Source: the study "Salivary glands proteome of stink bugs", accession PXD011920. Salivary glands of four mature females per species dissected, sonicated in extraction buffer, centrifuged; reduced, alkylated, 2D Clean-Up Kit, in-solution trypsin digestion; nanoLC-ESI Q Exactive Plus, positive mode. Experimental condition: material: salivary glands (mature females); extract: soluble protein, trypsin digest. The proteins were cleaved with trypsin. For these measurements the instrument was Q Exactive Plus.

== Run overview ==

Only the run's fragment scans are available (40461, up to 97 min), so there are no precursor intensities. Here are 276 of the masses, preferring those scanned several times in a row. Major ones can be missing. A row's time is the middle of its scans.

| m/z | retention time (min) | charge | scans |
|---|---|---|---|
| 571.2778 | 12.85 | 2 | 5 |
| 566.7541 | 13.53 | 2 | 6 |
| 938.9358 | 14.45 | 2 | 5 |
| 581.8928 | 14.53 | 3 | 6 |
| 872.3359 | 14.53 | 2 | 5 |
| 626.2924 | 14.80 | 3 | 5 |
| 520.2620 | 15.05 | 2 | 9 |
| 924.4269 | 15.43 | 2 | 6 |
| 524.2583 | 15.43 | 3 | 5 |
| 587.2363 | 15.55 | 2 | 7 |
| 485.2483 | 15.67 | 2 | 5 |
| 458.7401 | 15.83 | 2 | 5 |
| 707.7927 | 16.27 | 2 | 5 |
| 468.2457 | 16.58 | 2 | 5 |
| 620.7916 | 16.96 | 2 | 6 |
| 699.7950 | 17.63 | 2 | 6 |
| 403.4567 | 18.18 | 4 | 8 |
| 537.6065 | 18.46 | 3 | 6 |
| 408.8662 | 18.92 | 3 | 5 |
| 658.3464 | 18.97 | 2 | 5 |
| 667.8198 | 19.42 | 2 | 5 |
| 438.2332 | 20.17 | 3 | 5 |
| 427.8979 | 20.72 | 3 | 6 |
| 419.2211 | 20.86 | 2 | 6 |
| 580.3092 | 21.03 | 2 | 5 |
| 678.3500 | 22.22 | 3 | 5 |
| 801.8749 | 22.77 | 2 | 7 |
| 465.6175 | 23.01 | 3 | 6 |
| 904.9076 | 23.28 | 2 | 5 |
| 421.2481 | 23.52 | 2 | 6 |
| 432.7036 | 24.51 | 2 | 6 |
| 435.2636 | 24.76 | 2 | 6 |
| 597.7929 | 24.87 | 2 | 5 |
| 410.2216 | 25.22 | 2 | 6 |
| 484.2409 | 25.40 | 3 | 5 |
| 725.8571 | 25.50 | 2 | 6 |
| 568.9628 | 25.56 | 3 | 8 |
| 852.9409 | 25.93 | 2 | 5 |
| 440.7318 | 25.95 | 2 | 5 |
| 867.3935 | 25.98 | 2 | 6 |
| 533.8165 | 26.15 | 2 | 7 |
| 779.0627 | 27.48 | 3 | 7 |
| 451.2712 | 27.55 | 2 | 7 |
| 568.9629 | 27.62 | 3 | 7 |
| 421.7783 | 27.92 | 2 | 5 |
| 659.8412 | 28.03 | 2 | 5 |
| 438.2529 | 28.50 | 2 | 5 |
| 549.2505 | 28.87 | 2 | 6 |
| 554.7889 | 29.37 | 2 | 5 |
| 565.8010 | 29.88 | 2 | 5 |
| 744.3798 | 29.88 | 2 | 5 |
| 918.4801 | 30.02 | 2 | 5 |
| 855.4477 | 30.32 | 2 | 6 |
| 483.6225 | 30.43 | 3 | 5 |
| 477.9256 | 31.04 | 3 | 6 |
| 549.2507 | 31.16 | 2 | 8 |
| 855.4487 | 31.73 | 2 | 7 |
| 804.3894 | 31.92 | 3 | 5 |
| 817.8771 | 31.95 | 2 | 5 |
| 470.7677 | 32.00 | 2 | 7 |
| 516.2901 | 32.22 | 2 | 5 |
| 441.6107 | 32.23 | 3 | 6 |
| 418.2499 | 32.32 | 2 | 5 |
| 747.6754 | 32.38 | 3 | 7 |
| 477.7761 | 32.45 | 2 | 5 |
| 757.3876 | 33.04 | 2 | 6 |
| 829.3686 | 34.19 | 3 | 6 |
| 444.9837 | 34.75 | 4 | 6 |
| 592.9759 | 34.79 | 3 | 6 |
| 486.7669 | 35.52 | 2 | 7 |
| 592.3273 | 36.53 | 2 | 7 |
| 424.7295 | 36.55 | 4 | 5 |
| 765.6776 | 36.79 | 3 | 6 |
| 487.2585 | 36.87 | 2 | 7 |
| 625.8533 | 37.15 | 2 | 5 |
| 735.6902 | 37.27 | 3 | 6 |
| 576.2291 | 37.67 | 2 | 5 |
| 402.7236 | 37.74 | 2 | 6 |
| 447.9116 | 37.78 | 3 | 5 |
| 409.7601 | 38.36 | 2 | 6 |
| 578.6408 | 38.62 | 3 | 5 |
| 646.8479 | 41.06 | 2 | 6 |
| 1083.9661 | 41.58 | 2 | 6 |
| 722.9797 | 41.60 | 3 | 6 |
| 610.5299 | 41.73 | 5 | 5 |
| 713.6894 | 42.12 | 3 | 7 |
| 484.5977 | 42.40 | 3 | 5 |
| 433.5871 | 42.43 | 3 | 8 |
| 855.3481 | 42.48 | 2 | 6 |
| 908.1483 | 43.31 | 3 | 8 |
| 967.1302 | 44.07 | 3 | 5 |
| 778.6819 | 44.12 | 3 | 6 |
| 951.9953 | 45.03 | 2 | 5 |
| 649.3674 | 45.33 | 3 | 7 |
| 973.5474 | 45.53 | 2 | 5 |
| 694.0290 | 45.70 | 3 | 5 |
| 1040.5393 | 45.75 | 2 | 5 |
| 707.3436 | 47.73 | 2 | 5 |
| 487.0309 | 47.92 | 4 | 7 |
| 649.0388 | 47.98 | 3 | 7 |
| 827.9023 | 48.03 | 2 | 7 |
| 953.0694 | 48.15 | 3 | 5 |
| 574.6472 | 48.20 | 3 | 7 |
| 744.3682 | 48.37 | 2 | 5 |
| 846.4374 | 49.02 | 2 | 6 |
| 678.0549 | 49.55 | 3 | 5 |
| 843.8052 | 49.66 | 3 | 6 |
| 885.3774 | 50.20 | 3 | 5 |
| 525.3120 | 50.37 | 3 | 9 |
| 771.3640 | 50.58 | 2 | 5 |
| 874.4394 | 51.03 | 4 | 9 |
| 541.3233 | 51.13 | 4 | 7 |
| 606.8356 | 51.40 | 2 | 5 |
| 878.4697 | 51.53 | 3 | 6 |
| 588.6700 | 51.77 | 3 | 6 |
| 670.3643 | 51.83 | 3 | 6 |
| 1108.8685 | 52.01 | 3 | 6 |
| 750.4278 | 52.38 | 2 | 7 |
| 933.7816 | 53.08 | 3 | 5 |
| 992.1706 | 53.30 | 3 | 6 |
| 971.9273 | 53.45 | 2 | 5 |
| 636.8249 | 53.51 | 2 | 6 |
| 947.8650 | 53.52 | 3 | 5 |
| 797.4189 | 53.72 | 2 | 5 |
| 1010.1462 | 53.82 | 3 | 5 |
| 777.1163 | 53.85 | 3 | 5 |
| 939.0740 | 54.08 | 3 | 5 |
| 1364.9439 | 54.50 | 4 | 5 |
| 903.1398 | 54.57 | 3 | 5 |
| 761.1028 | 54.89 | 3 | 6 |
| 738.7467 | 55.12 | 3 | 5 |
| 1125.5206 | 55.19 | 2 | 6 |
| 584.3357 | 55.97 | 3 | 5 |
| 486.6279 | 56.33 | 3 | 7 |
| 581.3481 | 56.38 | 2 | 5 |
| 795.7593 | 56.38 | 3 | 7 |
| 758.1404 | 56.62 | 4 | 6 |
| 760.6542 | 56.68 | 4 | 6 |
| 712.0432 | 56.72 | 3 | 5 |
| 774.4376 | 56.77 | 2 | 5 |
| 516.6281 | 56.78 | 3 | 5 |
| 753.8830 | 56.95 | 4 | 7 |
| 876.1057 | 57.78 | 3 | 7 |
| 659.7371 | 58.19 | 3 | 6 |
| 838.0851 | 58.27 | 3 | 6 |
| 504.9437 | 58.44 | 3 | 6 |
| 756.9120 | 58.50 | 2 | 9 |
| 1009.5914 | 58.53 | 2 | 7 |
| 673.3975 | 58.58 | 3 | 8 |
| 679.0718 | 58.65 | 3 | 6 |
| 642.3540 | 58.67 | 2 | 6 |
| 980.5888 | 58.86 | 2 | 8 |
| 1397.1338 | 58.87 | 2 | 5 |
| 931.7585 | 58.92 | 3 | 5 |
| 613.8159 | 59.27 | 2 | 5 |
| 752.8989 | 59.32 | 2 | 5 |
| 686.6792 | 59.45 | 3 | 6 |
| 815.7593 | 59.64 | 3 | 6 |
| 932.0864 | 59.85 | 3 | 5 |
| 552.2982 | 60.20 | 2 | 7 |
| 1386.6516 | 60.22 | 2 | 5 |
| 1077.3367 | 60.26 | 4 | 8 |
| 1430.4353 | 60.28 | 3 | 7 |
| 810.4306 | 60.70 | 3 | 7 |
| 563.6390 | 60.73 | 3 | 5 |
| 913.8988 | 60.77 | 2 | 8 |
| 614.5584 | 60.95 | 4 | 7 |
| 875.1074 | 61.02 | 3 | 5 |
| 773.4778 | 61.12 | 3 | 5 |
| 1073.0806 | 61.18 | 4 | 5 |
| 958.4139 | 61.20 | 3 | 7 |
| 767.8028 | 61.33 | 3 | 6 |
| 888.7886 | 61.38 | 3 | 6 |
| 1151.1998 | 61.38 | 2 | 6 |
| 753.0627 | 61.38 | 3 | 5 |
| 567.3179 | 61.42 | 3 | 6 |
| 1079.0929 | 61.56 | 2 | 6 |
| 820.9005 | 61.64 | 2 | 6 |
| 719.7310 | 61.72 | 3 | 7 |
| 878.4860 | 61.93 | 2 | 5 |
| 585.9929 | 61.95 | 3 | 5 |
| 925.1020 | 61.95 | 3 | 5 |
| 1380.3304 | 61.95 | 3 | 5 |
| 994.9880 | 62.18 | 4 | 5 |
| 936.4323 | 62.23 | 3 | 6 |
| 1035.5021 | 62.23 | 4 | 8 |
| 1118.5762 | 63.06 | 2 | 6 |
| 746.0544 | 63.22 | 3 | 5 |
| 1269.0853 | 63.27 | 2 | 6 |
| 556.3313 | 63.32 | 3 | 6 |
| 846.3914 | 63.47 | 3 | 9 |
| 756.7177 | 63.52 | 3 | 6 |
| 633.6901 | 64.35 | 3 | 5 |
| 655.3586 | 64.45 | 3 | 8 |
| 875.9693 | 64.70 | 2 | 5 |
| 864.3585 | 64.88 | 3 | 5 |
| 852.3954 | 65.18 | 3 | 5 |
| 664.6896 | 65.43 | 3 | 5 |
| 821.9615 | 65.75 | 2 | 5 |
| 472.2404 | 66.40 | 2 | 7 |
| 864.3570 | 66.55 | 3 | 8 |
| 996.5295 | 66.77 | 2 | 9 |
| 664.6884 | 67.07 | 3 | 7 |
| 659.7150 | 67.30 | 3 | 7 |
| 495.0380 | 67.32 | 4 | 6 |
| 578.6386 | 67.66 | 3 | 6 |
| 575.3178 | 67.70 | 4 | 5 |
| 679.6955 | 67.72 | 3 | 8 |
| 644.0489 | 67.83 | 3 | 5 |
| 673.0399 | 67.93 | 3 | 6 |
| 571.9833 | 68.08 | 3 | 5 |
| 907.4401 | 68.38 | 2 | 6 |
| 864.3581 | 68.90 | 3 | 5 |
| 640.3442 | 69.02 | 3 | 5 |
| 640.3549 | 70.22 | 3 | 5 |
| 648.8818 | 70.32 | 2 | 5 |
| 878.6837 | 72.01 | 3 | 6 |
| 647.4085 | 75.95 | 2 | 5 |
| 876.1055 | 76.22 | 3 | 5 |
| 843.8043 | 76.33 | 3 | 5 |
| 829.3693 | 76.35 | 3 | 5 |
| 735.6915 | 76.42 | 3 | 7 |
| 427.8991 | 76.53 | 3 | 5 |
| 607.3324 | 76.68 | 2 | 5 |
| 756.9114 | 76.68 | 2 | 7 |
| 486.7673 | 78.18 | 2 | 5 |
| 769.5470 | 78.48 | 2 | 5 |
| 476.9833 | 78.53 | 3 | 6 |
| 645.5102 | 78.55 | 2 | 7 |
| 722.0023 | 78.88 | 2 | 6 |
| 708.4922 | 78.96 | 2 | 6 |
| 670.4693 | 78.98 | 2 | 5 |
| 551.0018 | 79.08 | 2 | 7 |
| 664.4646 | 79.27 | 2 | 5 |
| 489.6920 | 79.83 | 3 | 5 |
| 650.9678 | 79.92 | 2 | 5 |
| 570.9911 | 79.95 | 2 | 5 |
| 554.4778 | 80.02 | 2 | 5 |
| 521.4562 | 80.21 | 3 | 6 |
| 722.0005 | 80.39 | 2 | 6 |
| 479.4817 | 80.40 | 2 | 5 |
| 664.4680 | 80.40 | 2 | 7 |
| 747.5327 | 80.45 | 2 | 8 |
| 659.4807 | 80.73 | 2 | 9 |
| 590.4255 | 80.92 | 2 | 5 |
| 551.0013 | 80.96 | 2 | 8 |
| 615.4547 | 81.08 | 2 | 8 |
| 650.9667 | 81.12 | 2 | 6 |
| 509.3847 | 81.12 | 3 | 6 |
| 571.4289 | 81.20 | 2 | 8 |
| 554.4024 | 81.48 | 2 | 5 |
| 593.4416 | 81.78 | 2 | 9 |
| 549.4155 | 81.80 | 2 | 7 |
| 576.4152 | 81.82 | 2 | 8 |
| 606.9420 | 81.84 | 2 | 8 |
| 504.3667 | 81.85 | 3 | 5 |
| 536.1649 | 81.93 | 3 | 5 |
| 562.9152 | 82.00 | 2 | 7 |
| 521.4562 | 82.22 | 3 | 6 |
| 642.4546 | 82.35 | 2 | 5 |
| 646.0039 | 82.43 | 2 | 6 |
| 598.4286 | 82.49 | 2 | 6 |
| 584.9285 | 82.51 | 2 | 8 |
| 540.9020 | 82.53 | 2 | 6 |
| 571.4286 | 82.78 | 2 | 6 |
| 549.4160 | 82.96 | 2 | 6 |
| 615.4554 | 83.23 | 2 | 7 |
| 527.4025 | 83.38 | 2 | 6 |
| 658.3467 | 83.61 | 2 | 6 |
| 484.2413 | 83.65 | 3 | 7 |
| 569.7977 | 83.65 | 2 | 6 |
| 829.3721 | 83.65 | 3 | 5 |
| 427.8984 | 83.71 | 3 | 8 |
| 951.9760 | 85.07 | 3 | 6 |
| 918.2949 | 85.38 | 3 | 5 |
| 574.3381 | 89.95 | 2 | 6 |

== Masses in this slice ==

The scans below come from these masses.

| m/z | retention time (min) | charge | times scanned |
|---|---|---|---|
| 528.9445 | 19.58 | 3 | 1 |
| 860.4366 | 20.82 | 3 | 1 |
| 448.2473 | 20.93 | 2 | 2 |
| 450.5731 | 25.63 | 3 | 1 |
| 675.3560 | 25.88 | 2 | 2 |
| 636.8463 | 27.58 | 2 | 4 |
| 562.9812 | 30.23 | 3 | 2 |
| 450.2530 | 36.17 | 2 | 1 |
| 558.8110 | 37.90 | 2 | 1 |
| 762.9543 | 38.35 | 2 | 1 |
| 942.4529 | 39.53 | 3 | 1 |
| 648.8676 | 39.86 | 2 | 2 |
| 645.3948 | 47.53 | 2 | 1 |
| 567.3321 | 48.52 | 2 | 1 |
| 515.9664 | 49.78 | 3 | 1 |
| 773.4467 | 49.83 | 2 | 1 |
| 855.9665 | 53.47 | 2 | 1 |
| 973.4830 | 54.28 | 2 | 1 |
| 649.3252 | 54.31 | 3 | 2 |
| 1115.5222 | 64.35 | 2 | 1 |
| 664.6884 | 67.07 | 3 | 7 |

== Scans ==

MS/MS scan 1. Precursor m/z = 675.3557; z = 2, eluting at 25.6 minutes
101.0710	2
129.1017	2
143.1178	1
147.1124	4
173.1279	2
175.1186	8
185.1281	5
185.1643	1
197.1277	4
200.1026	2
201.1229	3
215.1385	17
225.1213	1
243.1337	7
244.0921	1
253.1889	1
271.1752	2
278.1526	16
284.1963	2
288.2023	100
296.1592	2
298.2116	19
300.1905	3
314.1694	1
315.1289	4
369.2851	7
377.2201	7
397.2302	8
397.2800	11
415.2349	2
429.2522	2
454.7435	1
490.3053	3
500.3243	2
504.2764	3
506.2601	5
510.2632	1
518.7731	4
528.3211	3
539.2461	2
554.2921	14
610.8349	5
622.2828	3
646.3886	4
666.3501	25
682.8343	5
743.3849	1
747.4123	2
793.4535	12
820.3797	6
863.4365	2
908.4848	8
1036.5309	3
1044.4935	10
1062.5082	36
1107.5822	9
Annotated peaks:
y1+ +R 175.12
y2+ +L 288.20
y5+ +KTE 646.39
y6+ +F 793.45
y6++ 397.23
y7+ +D 908.48
y7++ 454.74
y8+ +Q 1036.53
y8++ 518.77
y9+ +A 1107.58
y9++ 554.29
y10++ +I 610.83
b2+ +EI 243.13
b3+ +A 314.17
b9+ 1062.51
y2-NH3+ 271.18
y8-NH3++ 510.26
b2-H2O+ 225.12
b3-H2O+ 296.16
b5-H2O+ 539.25
b9-H2O+ 1044.49
a2+ 215.14
parent-H2O++ 666.35
internal-IA 185.13
internal-AQ 200.10
internal-QD 244.09
internal-AQD 315.13
internal-FKT 377.22
internal-FKTE 506.26
imm(Q) 101.07
Potential peptides: {"EIAQDFKTELR": 0.98}

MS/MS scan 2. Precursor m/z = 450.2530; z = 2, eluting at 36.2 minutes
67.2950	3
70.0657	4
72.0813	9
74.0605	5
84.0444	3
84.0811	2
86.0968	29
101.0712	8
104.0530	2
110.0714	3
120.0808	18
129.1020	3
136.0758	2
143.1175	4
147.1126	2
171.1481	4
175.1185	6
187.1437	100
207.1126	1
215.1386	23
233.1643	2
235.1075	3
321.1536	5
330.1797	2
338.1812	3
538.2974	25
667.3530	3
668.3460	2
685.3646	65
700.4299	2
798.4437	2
Annotated peaks:
y1+ +R 175.12
y2+ +Y 338.18
y4+ +SI 538.30
y5+ +F 685.36
y6+ +L 798.44
b2+ +TL 215.14
y2-NH3+ 321.15
y5-H2O+ 667.35
a1+ 74.06
a2+ 187.14
internal-FS-CO 207.11
internal-FS 235.11
imm(L/I) 86.10
imm(F) 120.08
imm(Y) 136.08
Potential peptides: {"TLFSIYR": 0.95}

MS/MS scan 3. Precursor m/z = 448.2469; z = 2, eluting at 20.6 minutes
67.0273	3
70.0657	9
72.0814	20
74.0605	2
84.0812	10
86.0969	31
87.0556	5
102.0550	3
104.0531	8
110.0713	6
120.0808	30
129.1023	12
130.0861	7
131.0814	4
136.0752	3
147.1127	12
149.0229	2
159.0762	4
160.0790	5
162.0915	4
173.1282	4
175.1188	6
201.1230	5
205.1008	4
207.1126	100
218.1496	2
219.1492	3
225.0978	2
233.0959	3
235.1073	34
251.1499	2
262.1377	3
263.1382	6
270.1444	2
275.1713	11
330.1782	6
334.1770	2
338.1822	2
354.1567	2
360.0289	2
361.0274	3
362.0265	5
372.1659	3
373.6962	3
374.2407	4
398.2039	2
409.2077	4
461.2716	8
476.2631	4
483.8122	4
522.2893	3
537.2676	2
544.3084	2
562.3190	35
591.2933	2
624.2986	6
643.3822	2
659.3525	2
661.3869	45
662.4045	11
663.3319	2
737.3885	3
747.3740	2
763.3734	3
Annotated peaks:
y1+ +K 147.11
y2+ +A 218.15
y3+ +G 275.17
y4+ +V 374.24
y5+ +S 461.27
y6+ +T 562.32
y7+ +V 661.39
b2+ +SF 235.11
b3+ +V 334.18
y1-H2O+ 129.10
y1-NH3+ 130.09
y2-NH3+ 201.12
y6-H2O+ 544.31
y7-H2O+ 643.38
a2+ 207.11
imm(V) 72.08
imm(T) 74.06
imm(K-NH3) 84.08
imm(F) 120.08
Potential peptides: {"SFVTSVGAK": 0.99}

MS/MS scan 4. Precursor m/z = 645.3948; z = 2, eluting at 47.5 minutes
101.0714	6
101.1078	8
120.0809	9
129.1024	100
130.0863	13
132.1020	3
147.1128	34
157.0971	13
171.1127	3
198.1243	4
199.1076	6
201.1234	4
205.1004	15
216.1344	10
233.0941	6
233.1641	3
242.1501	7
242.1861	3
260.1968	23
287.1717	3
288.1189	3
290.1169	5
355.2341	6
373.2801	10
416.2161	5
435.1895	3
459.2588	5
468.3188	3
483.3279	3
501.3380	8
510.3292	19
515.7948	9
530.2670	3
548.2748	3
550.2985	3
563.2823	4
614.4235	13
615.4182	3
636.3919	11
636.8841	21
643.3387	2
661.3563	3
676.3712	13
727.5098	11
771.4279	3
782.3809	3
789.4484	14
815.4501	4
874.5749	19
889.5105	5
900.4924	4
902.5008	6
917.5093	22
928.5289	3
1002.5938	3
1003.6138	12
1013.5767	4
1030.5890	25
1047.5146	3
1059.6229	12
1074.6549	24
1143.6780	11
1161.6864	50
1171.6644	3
Annotated peaks:
y1+ +K 147.11
y2+ +L 260.20
y3+ +L 373.28
y4+ +Q 501.34
y5+ +L 614.42
y6+ +L 727.51
y7+ +F 874.57
y8+ +E 1003.61
y9+ +A 1074.65
y10+ +S 1161.69
b2+ +KS 216.13
b3+ +A 287.17
b4+ +E 416.22
b5+ +F 563.28
b6+ +L 676.37
b7+ +L 789.45
b8+ +Q 917.51
b8++ 459.26
b9+ +L 1030.59
b9++ 515.79
b10+ +L 1143.68
y1-H2O+ 129.10
y1-NH3+ 130.09
y2-H2O+ 242.19
y4-H2O+ 483.33
b2-H2O+ 198.12
b2-NH3+ 199.11
a1+ 101.11
parent-H2O++ 636.39
parent-NH3++ 636.88
internal-LQ 242.15
internal-SAE 288.12
internal-LLQ 355.23
internal-SAEF 435.19
internal-LLQL 468.32
imm(Q) 101.07
imm(F) 120.08
Potential peptides: {"KSAEFLLQLLK": 0.99}
Likely also present: TMGIELHPPAII, 2+, precursor 646.36. Ions: y1+ 132.10, b2+ 233.09, b3+ 290.12, y5+ 510.33, b7+ 782.38, y8+ 889.51, y9+ 1002.59, y10+ 1059.62

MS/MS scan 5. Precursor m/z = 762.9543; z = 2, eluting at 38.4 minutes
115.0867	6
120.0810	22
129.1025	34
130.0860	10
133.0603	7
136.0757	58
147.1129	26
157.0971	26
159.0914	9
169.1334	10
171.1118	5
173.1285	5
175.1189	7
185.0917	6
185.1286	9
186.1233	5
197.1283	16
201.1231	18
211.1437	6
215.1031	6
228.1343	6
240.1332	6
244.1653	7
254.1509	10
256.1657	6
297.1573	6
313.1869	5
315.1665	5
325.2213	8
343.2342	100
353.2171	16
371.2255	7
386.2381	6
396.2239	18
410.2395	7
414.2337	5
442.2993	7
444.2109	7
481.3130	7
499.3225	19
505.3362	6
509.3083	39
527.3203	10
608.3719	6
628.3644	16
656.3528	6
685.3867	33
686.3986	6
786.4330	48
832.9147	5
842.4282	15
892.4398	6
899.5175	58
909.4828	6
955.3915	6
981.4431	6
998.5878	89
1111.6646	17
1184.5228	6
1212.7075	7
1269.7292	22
Annotated peaks:
y1+ +K 147.11
y6+ 628.36
y7+ +G 685.39
y8+ +T 786.43
y9+ +I 899.52
y10+ +V 998.59
y11+ +I 1111.66
y12+ +T 1212.71
y13+ +G 1269.73
b2+ +GV 157.10
b3+ +V 256.17
b4+ +G 313.19
b5+ +T 414.23
b6+ +I 527.32
y1-NH3+ 130.09
b5-H2O+ 396.22
b6-H2O+ 509.31
b7-H2O+ 608.37
a2+ 129.10
a5+ 386.24
a6+ 499.32
internal-VP-CO 169.13
internal-VP 197.13
internal-PI 211.14
internal-GVP 254.15
internal-VGTI 371.23
Potential peptides: {"GVVGTIVITGDGVPIK": 0.99}

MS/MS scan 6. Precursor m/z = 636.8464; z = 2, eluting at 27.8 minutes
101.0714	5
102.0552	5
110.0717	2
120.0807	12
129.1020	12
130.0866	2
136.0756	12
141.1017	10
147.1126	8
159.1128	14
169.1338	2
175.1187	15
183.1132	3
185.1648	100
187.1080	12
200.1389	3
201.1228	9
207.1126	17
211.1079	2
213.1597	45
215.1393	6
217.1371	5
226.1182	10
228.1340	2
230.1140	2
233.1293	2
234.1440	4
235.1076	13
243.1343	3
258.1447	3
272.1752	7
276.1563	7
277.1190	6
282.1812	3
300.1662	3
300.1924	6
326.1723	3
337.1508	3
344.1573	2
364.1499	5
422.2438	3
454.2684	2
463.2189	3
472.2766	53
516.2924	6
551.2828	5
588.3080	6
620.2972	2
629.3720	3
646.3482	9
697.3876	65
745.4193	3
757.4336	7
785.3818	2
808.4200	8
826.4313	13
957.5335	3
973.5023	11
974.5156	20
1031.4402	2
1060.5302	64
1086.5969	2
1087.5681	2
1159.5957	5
Annotated peaks: -
Potential peptides: unidentified

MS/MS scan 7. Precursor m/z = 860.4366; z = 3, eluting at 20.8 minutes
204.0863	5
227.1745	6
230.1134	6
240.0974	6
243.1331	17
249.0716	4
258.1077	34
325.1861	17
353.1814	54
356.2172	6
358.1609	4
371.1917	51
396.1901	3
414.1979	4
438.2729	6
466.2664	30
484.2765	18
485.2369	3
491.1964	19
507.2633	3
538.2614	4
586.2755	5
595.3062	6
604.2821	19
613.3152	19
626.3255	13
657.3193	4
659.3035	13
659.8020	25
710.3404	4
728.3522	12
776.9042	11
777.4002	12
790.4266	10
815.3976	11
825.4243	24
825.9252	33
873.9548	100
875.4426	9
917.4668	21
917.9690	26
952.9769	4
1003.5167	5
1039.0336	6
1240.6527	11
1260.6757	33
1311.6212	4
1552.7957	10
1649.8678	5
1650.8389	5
Annotated peaks:
y11+ 1240.65
y14+ +PQS 1552.80
y14++ 776.90
y15+ +P 1649.87
y15++ 825.42
y16++ +P 873.95
y17++ +S 917.47
y18++ +A 952.98
y19++ +T 1003.52
y20++ +A 1039.03
b3+ +GAT 230.11
b5-H2O+ 414.20
b6-H2O+ 485.24
b8-H2O+ 657.32
b9-H2O+ 728.35
b10-H2O+ 815.40
internal-ASPP 353.18
y14++ iso1 777.40
y15++ iso1 825.93
y17++ iso1 917.97
Potential peptides: {"GATTTAATASPPPQSPEGTEVKPVER": 0.90}

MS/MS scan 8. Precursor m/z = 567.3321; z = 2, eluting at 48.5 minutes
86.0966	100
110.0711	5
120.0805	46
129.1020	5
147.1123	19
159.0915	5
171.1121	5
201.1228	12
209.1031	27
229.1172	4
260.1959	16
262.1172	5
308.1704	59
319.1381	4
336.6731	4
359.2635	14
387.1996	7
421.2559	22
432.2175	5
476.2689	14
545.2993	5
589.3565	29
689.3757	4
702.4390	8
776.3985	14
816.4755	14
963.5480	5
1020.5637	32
Annotated peaks:
y1+ +K 147.11
y2+ +I 260.20
y4+ +TD 476.27
y5+ +L 589.36
y6+ +I 702.44
y7+ +N 816.48
y8+ +F 963.55
y9+ +G 1020.56
b2+ +IG 171.11
b4+ +FN 432.22
b5+ +I 545.30
y1-H2O+ 129.10
internal-DI-CO 201.12
internal-DI 229.12
internal-FN 262.12
internal-GFN 319.14
imm(L/I) 86.10
imm(F) 120.08
Potential peptides: {"IGFNILTDIK": 0.99}

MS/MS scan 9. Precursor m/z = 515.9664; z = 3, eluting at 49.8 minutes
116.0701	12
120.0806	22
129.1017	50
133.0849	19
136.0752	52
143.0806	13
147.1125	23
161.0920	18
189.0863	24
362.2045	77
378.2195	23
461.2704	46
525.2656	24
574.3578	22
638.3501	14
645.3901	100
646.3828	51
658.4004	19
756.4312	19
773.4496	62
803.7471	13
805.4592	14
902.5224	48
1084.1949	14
Annotated peaks:
y1+ +K 147.11
y3+ +SQ 362.20
y4+ +V 461.27
y5+ +L 574.36
y6+ +A 645.39
b2+ +ST 189.09
b8+ 773.45
y1-H2O+ 129.10
y7-NH3+ 756.43
y7-H2O++ 378.22
a2+ 161.09
Potential peptides: {"STTTLGLVQALVSQK": 0.99}

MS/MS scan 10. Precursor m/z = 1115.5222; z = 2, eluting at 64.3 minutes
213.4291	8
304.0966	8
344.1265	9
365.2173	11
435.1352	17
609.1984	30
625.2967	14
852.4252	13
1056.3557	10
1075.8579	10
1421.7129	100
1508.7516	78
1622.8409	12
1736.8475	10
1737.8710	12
Annotated peaks:
y3+ +FAK 365.22
y5+ +EM 625.30
y7+ +NI 852.43
y12+ 1421.71
y13+ +S 1508.75
y15+ +DI 1736.85
b6+ 609.20
internal-GMD 304.10
internal-MGMD 435.14
Potential peptides: {"SSMGMDISPIDLMNIEMFAK": 0.90}

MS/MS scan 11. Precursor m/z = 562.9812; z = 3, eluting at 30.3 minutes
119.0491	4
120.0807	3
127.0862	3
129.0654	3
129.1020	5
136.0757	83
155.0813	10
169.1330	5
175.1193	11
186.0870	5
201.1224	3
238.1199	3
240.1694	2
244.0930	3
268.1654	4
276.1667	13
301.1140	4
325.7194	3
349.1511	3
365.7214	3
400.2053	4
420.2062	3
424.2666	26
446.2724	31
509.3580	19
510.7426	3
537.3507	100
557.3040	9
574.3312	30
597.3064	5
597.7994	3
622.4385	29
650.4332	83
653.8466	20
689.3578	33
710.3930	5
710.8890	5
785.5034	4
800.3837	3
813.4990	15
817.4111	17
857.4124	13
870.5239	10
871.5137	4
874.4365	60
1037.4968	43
Annotated peaks:
y1+ +R 175.12
y2+ +T 276.17
y4+ +GL 446.27
y5+ +Q 574.33
y6+ +D 689.36
y7+ +Q 817.41
y8+ +G 874.44
y9+ +Y 1037.50
b4+ 424.27
b5+ +I 537.35
b6+ +I 650.43
b6++ 325.72
b7+ +Y 813.50
b8+ +G 870.52
b10++ +QD 557.30
y7-NH3+ 800.38
y7-H2O++ 400.21
y8-NH3+ 857.41
y9-NH3++ 510.74
a5+ 509.36
a6+ 622.44
a7+ 785.50
internal-GP-CO 127.09
internal-GP 155.08
internal-GQ 186.09
internal-QD 244.09
internal-GPL 268.17
internal-GQD 301.11
internal-YGQ 349.15
imm(Y) 136.08
Potential peptides: {"RGPLIIYGQDQGLTR": 0.99}

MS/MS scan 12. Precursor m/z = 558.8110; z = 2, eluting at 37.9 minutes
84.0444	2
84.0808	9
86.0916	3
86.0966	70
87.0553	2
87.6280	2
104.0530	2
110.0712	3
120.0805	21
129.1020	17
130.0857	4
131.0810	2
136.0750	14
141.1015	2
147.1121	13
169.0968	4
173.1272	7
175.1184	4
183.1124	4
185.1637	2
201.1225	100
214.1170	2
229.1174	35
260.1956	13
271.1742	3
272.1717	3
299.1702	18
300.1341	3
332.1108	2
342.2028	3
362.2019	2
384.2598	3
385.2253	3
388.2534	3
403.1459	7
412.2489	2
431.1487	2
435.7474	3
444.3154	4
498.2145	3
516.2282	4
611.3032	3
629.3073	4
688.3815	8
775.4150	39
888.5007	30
Annotated peaks:
y1+ +K 147.11
y2+ +L 260.20
y4+ +AI 444.32
y6+ +ED 688.38
y7+ +S 775.42
y8+ +L 888.50
b2+ +DI 229.12
b3+ +L 342.20
y1-H2O+ 129.10
y1-NH3+ 130.09
y8-H2O++ 435.75
a2+ 201.12
internal-SEDA 403.15
imm(E-H2O) 84.04
imm(K-NH3) 84.08
imm(L/I) 86.10
Potential peptides: {"DILSEDAILK": 0.99}

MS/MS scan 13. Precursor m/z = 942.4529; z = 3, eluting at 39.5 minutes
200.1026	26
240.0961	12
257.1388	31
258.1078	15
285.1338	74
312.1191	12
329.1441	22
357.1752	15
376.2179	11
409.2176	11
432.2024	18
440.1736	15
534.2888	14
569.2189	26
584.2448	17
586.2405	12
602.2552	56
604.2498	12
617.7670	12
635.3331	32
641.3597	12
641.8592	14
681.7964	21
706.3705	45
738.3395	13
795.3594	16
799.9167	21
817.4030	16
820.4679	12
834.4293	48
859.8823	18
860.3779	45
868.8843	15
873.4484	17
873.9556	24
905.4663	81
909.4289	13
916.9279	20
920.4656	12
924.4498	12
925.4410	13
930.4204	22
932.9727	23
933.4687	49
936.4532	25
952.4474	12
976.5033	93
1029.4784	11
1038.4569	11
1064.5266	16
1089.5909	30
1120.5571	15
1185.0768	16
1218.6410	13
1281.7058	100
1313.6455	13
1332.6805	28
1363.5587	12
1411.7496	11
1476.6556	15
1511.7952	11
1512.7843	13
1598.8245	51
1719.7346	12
Annotated peaks:
y4+ 376.22
y6+ +SA 534.29
y7+ +T 635.33
y8+ +A 706.37
y9+ +Q 834.43
y10+ +A 905.47
y11+ +A 976.50
y12+ +L 1089.59
y13+ +E 1218.64
y14+ +N 1332.68
y18++ 920.47
y22++ 1120.56
y23++ +E 1185.08
y25++ +EQ 1313.65
b2+ +QA 200.10
b3+ +E 329.14
b5+ +QE 586.24
b15++ 868.88
b16++ +L 925.44
y9-NH3+ 817.40
b3-NH3+ 312.12
b4-NH3+ 440.17
b5-NH3+ 569.22
b11-H2O++ 617.77
b12-NH3+ 1363.56
b12-H2O++ 681.80
b13-NH3+ 1476.66
b13-H2O++ 738.34
b14-H2O++ 795.36
b15-NH3+ 1719.73
b15-H2O++ 859.88
b15-NH3++ 860.38
b16-NH3++ 916.93
b17-NH3++ 952.45
parent-H2O+++ 936.45
internal-EQ-H2O 240.10
internal-EQ 258.11
internal-INE 357.18
Potential peptides: {"QAEQELTDAHEQINELAAQATSASAAK": 0.99}
Likely also present: HFSTEPHNLLNLASFR, 2+, precursor 941.98. Ions: b2+ 285.13, y3+ 409.22, b5+ 602.26, y7+ 820.47, y11+ 1281.71, y13+ 1511.80, y14+ 1598.82

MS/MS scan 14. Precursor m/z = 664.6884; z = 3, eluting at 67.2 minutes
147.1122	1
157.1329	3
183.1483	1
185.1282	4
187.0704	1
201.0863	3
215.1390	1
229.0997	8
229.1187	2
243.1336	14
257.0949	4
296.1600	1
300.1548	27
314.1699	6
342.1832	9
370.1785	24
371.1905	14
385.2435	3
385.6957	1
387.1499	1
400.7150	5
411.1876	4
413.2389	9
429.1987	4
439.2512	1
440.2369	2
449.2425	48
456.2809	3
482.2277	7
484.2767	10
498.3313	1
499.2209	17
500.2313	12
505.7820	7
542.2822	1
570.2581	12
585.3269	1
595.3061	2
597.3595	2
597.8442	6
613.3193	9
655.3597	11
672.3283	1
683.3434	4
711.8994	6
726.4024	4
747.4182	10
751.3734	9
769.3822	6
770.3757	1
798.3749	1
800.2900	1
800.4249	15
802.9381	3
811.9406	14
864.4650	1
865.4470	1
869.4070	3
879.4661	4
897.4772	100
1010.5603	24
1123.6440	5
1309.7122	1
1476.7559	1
Annotated peaks: -
Potential peptides: unassigned

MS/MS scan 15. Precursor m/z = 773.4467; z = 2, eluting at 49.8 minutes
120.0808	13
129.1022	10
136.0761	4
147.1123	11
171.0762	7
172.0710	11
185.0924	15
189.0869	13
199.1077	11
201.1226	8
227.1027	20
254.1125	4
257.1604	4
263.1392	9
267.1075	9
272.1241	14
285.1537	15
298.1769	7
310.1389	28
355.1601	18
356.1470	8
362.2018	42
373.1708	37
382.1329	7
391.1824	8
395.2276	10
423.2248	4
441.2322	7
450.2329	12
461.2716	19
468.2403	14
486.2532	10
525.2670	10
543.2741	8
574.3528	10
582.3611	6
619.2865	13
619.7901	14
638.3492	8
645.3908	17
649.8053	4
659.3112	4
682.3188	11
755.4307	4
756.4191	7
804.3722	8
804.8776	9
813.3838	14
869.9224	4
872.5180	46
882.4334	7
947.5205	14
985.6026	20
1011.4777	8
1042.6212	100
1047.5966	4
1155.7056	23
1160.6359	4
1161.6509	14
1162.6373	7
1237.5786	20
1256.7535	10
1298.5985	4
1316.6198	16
Same neutral mass as scan 9, in a different charge state and at about the same time. Recurring here: that scan's b2+, y1+, y3+, y4+, y5+ and y6+.
Annotated peaks:
y1+ +K 147.11
y3+ +SQ 362.20
y4+ +V 461.27
y5+ +L 574.35
y6+ +A 645.39
y8+ +VQ 872.52
y9+ +L 985.60
y10+ +G 1042.62
y11+ +L 1155.71
y12+ +T 1256.75
b2+ +ST 189.09
b4+ +TT 391.18
y1-H2O+ 129.10
y2-H2O+ 257.16
y7-NH3+ 756.42
b2-H2O+ 171.08
b3-H2O+ 272.12
b4-H2O+ 373.17
b5-H2O+ 486.25
b6-H2O+ 543.27
b8-H2O+ 755.43
Potential peptides: {"STTTLGLVQALVSQK": 0.99}

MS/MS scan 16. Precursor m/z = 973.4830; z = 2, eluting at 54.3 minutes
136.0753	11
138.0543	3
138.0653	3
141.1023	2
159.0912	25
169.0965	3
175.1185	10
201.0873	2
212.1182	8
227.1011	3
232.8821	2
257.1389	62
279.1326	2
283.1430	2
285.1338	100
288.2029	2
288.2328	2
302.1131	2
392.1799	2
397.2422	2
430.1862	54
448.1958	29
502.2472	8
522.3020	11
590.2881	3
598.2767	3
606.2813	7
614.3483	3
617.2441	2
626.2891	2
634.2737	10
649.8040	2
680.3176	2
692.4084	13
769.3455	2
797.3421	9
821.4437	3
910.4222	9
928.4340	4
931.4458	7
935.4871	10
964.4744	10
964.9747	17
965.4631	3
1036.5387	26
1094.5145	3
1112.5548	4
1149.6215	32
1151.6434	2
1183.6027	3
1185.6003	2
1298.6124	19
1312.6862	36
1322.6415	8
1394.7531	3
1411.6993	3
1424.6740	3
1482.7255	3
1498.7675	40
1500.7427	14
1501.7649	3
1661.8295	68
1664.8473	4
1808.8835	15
Annotated peaks:
y1+ +R 175.12
y2+ +L 288.20
y4+ +SF 522.30
y6+ +GI 692.41
y7+ +E 821.44
y8+ +N 935.49
y9+ +T 1036.54
y10+ +L 1149.62
y11+ +Y 1312.69
y12+ +W 1498.77
y13+ +Y 1661.83
y14+ +F 1808.88
b2+ +HF 285.13
b3+ +Y 448.20
b4+ +W 634.27
b5+ +Y 797.34
b6+ +L 910.42
b11+ 1424.67
b3-H2O+ 430.19
a2+ 257.14
a4+ 606.28
a5+ 769.35
parent-H2O++ 964.47
parent-NH3++ 964.97
imm(Y) 136.08
imm(W) 159.09
Potential peptides: {"HFYWYLTNEGISFLR": 0.99}

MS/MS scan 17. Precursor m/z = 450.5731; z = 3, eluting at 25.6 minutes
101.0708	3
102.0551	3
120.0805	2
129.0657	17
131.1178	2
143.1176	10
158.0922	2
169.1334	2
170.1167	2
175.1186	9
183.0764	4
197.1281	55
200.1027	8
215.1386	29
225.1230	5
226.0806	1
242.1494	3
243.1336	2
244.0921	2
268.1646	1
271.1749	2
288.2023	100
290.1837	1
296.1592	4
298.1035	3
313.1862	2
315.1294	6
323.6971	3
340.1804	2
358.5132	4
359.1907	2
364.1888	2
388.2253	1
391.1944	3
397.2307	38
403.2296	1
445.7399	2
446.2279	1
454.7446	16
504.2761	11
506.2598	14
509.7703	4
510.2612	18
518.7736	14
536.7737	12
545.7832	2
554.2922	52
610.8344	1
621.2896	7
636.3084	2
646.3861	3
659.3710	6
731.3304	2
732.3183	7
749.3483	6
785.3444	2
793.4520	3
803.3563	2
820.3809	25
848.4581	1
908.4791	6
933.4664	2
Same neutral mass as scan 1, in a different charge state and at about the same time. Shared peaks include that scan's y5+, y6+, y6++, y7+, y7++, y8++, y9++ and y10++.
Annotated peaks:
y1+ +R 175.12
y2+ +L 288.20
y5+ +KTE 646.39
y5++ 323.70
y6+ +F 793.45
y6++ 397.23
y7+ +D 908.48
y7++ 454.74
y8++ +Q 518.77
y9++ +A 554.29
y10++ +I 610.83
b2+ +EI 243.13
b8+ 933.47
y1-NH3+ 158.09
y2-NH3+ 271.17
y6-H2O++ 388.23
y7-H2O++ 445.74
y7-NH3++ 446.23
y8-H2O++ 509.77
y8-NH3++ 510.26
y9-NH3++ 545.78
b2-H2O+ 225.12
b3-H2O+ 296.16
a1+ 102.06
a2+ 215.14
internal-AQ 200.10
internal-QD 244.09
internal-IAQ 313.19
internal-AQD 315.13
internal-KTE 359.19
internal-DFK 391.19
internal-FKTE 506.26
imm(Q) 101.07
imm(F) 120.08
Potential peptides: {"EIAQDFKTELR": 0.95}

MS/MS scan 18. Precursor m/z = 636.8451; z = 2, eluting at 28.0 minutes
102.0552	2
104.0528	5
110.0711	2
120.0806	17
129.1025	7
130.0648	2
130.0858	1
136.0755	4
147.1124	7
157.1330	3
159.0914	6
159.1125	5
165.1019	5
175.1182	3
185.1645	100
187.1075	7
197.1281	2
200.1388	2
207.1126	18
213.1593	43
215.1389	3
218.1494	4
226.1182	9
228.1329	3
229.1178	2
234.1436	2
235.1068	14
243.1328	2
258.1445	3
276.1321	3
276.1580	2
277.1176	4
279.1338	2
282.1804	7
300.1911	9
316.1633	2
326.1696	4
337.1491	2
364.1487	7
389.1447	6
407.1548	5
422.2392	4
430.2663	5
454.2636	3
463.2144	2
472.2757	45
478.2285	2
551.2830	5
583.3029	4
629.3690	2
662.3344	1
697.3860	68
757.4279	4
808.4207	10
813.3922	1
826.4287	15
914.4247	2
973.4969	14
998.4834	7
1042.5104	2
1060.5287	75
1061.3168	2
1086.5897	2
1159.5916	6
Annotated peaks: -
Potential peptides: unidentified

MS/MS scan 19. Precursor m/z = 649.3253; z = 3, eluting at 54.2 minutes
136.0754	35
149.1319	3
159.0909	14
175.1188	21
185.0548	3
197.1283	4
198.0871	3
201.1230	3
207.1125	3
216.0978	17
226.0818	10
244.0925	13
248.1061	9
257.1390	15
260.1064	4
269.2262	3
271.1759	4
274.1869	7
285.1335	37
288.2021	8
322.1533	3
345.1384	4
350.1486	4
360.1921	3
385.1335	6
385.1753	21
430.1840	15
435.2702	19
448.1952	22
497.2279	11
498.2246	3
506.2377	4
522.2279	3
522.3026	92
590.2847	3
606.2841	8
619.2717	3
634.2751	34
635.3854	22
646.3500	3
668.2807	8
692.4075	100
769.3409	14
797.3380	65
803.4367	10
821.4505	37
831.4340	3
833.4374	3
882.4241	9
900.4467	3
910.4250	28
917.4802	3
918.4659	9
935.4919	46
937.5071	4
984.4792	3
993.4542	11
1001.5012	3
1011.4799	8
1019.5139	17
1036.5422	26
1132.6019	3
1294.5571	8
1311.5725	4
Same neutral mass as scan 16, in a different charge state and at about the same time. Shared peaks include that scan's b6+, y1+, y2+, y4+, y6+, y7+, y8+ and y9+.
Annotated peaks:
y1+ +R 175.12
y2+ +L 288.20
y3+ +F 435.27
y4+ +S 522.30
y5+ +I 635.39
y6+ +G 692.41
y7+ +E 821.45
y8+ +N 935.49
y9+ +T 1036.54
b2+ +HF 285.13
b3+ +Y 448.20
b4+ +W 634.28
b5+ +Y 797.34
b6+ +L 910.43
b7++ +T 506.24
b10+ +NEG 1311.57
y2-NH3+ 271.18
y7-H2O+ 803.44
y8-H2O+ 917.48
y8-NH3+ 918.47
y9-NH3+ 1019.51
y10-NH3+ 1132.60
b3-H2O+ 430.18
b7-H2O+ 993.45
b7-H2O++ 497.23
b9-NH3++ 619.27
b10-NH3+ 1294.56
a2+ 257.14
a4+ 606.28
a5+ 769.34
a6+ 882.42
internal-TN-H2O 198.09
internal-IS 201.12
internal-TN 216.10
internal-NE-H2O 226.08
internal-NE 244.09
internal-YW-CO 322.15
internal-TNE 345.14
internal-YW 350.15
imm(Y) 136.08
imm(W) 159.09
Potential peptides: {"HFYWYLTNEGISFLR": 0.99}

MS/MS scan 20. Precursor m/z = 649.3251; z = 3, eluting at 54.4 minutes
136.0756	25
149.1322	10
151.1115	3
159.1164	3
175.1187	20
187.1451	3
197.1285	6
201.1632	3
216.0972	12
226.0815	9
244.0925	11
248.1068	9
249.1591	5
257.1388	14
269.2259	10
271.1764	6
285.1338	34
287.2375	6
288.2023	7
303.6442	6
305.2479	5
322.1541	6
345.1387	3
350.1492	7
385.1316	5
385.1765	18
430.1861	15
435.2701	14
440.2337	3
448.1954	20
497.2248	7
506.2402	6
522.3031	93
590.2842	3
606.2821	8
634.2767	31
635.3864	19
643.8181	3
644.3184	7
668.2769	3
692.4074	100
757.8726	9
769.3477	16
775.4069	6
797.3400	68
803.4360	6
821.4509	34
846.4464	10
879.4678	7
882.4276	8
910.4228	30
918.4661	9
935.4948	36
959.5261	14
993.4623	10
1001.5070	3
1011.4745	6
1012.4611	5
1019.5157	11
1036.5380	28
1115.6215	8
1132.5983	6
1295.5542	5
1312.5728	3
The same precursor as scan 19 and at about the same time. Shared peaks include that scan's y2+, y3+, y4+, y5+, y6+, y7+, y8+ and y9+.
Annotated peaks:
y1+ +R 175.12
y2+ +L 288.20
y3+ +F 435.27
y4+ +S 522.30
y5+ +I 635.39
y6+ +G 692.41
y7+ +E 821.45
y8+ +N 935.49
y9+ +T 1036.54
b2+ +HF 285.13
b3+ +Y 448.20
b4+ +W 634.28
b5+ +Y 797.34
b6+ +L 910.42
b7+ +T 1011.47
b7++ 506.24
y2-NH3+ 271.18
y7-H2O+ 803.44
y8-NH3+ 918.47
y9-NH3+ 1019.52
y10-NH3+ 1132.60
b3-H2O+ 430.19
b7-H2O+ 993.46
a2+ 257.14
a4+ 606.28
a5+ 769.35
a6+ 882.43
internal-TN 216.10
internal-NE-H2O 226.08
internal-NE 244.09
internal-YW-CO 322.15
internal-TNE 345.14
internal-YW 350.15
imm(Y) 136.08
Potential peptides: {"HFYWYLTNEGISFLR": 0.99}

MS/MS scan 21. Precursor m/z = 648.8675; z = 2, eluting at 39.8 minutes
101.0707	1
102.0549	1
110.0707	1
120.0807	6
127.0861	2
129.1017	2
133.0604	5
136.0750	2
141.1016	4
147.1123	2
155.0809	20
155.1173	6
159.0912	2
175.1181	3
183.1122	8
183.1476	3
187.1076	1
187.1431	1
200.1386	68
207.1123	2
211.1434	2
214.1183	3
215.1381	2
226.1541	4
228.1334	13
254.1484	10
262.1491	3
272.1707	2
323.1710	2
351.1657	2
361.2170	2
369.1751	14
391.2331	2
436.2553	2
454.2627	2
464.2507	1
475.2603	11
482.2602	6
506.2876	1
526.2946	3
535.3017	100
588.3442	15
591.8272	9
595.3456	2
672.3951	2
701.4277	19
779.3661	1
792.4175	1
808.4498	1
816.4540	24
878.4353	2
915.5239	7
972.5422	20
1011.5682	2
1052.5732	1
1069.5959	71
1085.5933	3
Annotated peaks:
y1+ +R 175.12
y2+ +S 262.15
y3+ +V 361.22
y4+ +N 475.26
y5+ +I 588.34
y6+ +L 701.43
y7+ +D 816.45
y8+ +V 915.52
y9+ +G 972.54
y10+ +P 1069.60
y10++ 535.30
b2+ +NI 228.13
y10-NH3+ 1052.57
y10-H2O++ 526.29
b5-NH3+ 464.25
a2+ 200.14
internal-PG-CO 127.09
internal-PG 155.08
internal-IP-CO 183.15
internal-VS 187.11
internal-IP 211.14
internal-NV 214.12
internal-PGV 254.15
internal-PGVD 369.18
internal-PGVDL 482.26
internal-PGVDLI 595.35
Potential peptides: {"NIPGVDLINVSR": 0.99}

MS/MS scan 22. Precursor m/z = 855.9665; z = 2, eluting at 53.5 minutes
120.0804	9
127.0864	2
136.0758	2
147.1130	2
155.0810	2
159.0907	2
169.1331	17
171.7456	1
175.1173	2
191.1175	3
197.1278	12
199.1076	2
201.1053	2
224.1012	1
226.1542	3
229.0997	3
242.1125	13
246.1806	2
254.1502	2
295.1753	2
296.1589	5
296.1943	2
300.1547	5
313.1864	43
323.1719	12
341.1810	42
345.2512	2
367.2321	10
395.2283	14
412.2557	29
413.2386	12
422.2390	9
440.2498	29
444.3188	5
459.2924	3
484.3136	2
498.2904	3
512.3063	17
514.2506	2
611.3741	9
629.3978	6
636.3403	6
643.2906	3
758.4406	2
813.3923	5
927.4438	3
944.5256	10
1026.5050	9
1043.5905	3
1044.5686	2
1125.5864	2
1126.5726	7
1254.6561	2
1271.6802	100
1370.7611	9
Annotated peaks:
y1+ +K 147.11
y2+ +V 246.18
y3+ +V 345.25
y4+ +N 459.29
y6+ +GL 629.40
y7+ +E 758.44
y8+ +W 944.53
y9+ +V 1043.59
y11+ +PM 1271.68
y11++ 636.34
y12+ +V 1370.76
b3+ +SGP 242.11
b4+ +V 341.18
b5+ +V 440.25
y11-NH3+ 1254.66
b3-H2O+ 224.10
b4-H2O+ 323.17
b5-H2O+ 422.24
a4+ 313.19
a5+ 412.26
internal-GP-CO 127.09
internal-GP 155.08
internal-PV-CO 169.13
internal-PV 197.13
internal-PM-CO 201.11
internal-PM 229.10
internal-GPV 254.15
internal-PVV 296.19
internal-EGL 300.15
internal-PMVW 514.25
internal-PMVWE 643.29
imm(W) 159.09
Potential peptides: {"SGPVVPMVWEGLNVVK": 0.99}

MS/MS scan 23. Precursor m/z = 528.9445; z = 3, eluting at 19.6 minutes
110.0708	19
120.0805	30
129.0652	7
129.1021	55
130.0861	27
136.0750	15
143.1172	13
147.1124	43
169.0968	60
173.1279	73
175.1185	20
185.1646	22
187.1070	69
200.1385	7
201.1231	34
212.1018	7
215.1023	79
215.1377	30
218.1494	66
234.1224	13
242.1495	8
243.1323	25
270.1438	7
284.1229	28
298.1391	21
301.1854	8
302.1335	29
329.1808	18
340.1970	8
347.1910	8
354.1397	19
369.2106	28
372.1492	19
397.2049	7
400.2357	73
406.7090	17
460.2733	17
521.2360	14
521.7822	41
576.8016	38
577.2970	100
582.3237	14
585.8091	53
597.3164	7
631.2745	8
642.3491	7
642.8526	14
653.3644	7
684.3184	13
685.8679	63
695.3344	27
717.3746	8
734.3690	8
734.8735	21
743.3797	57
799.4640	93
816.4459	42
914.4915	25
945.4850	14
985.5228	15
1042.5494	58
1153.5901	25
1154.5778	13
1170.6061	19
Annotated peaks:
y1+ +K 147.11
y2+ +A 218.15
y3+ +E 347.19
y4+ +L 460.27
y7+ +PNK 799.46
y7++ 400.24
y8+ +D 914.49
y9+ +A 985.52
y10+ +G 1042.55
y10++ 521.78
y11+ +Q 1170.61
y11++ 585.81
y12++ +I 642.35
y13++ +S 685.87
y14++ +D 743.38
b2+ +VD 215.10
b3+ +S 302.13
y1-H2O+ 129.10
y1-NH3+ 130.09
y2-H2O+ 200.14
y2-NH3+ 201.12
y3-H2O+ 329.18
y11-NH3+ 1153.59
y11-H2O++ 576.80
y11-NH3++ 577.30
y14-H2O++ 734.37
b3-H2O+ 284.12
b4-H2O+ 397.20
a2+ 187.11
internal-GA 129.07
internal-PN 212.10
internal-LE-CO 215.14
internal-IQ 242.15
internal-LE 243.13
internal-PNK 340.20
internal-QGAD 372.15
internal-PNKLE 582.32
internal-PNKLEA 653.36
Potential peptides: {"VDSIQGADPNKLEAK": 0.99}

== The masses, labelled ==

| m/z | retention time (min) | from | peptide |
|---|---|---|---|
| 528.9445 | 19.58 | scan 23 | VDSIQGADPNKLEAK |
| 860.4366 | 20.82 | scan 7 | GATTTAATASPPPQSPEGTEVKPVER |
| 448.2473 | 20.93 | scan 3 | SFVTSVGAK |
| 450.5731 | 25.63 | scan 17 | EIAQDFKTELR |
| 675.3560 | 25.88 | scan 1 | EIAQDFKTELR |
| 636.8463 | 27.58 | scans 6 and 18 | unlabelled |
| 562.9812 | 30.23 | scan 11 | RGPLIIYGQDQGLTR |
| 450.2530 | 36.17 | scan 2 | TLFSIYR |
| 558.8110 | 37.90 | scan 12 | DILSEDAILK |
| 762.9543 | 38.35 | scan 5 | GVVGTIVITGDGVPIK |
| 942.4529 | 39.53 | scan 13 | QAEQELTDAHEQINELAAQATSASAAK |
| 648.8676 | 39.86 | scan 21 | NIPGVDLINVSR |
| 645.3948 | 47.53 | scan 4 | KSAEFLLQLLK |
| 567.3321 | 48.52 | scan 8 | IGFNILTDIK |
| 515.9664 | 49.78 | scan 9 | STTTLGLVQALVSQK |
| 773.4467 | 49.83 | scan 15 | STTTLGLVQALVSQK |
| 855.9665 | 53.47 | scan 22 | SGPVVPMVWEGLNVVK |
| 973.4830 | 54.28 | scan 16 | HFYWYLTNEGISFLR |
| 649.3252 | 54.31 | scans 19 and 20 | HFYWYLTNEGISFLR |
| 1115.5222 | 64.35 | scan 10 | SSMGMDISPIDLMNIEMFAK |
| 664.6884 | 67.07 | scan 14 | unlabelled |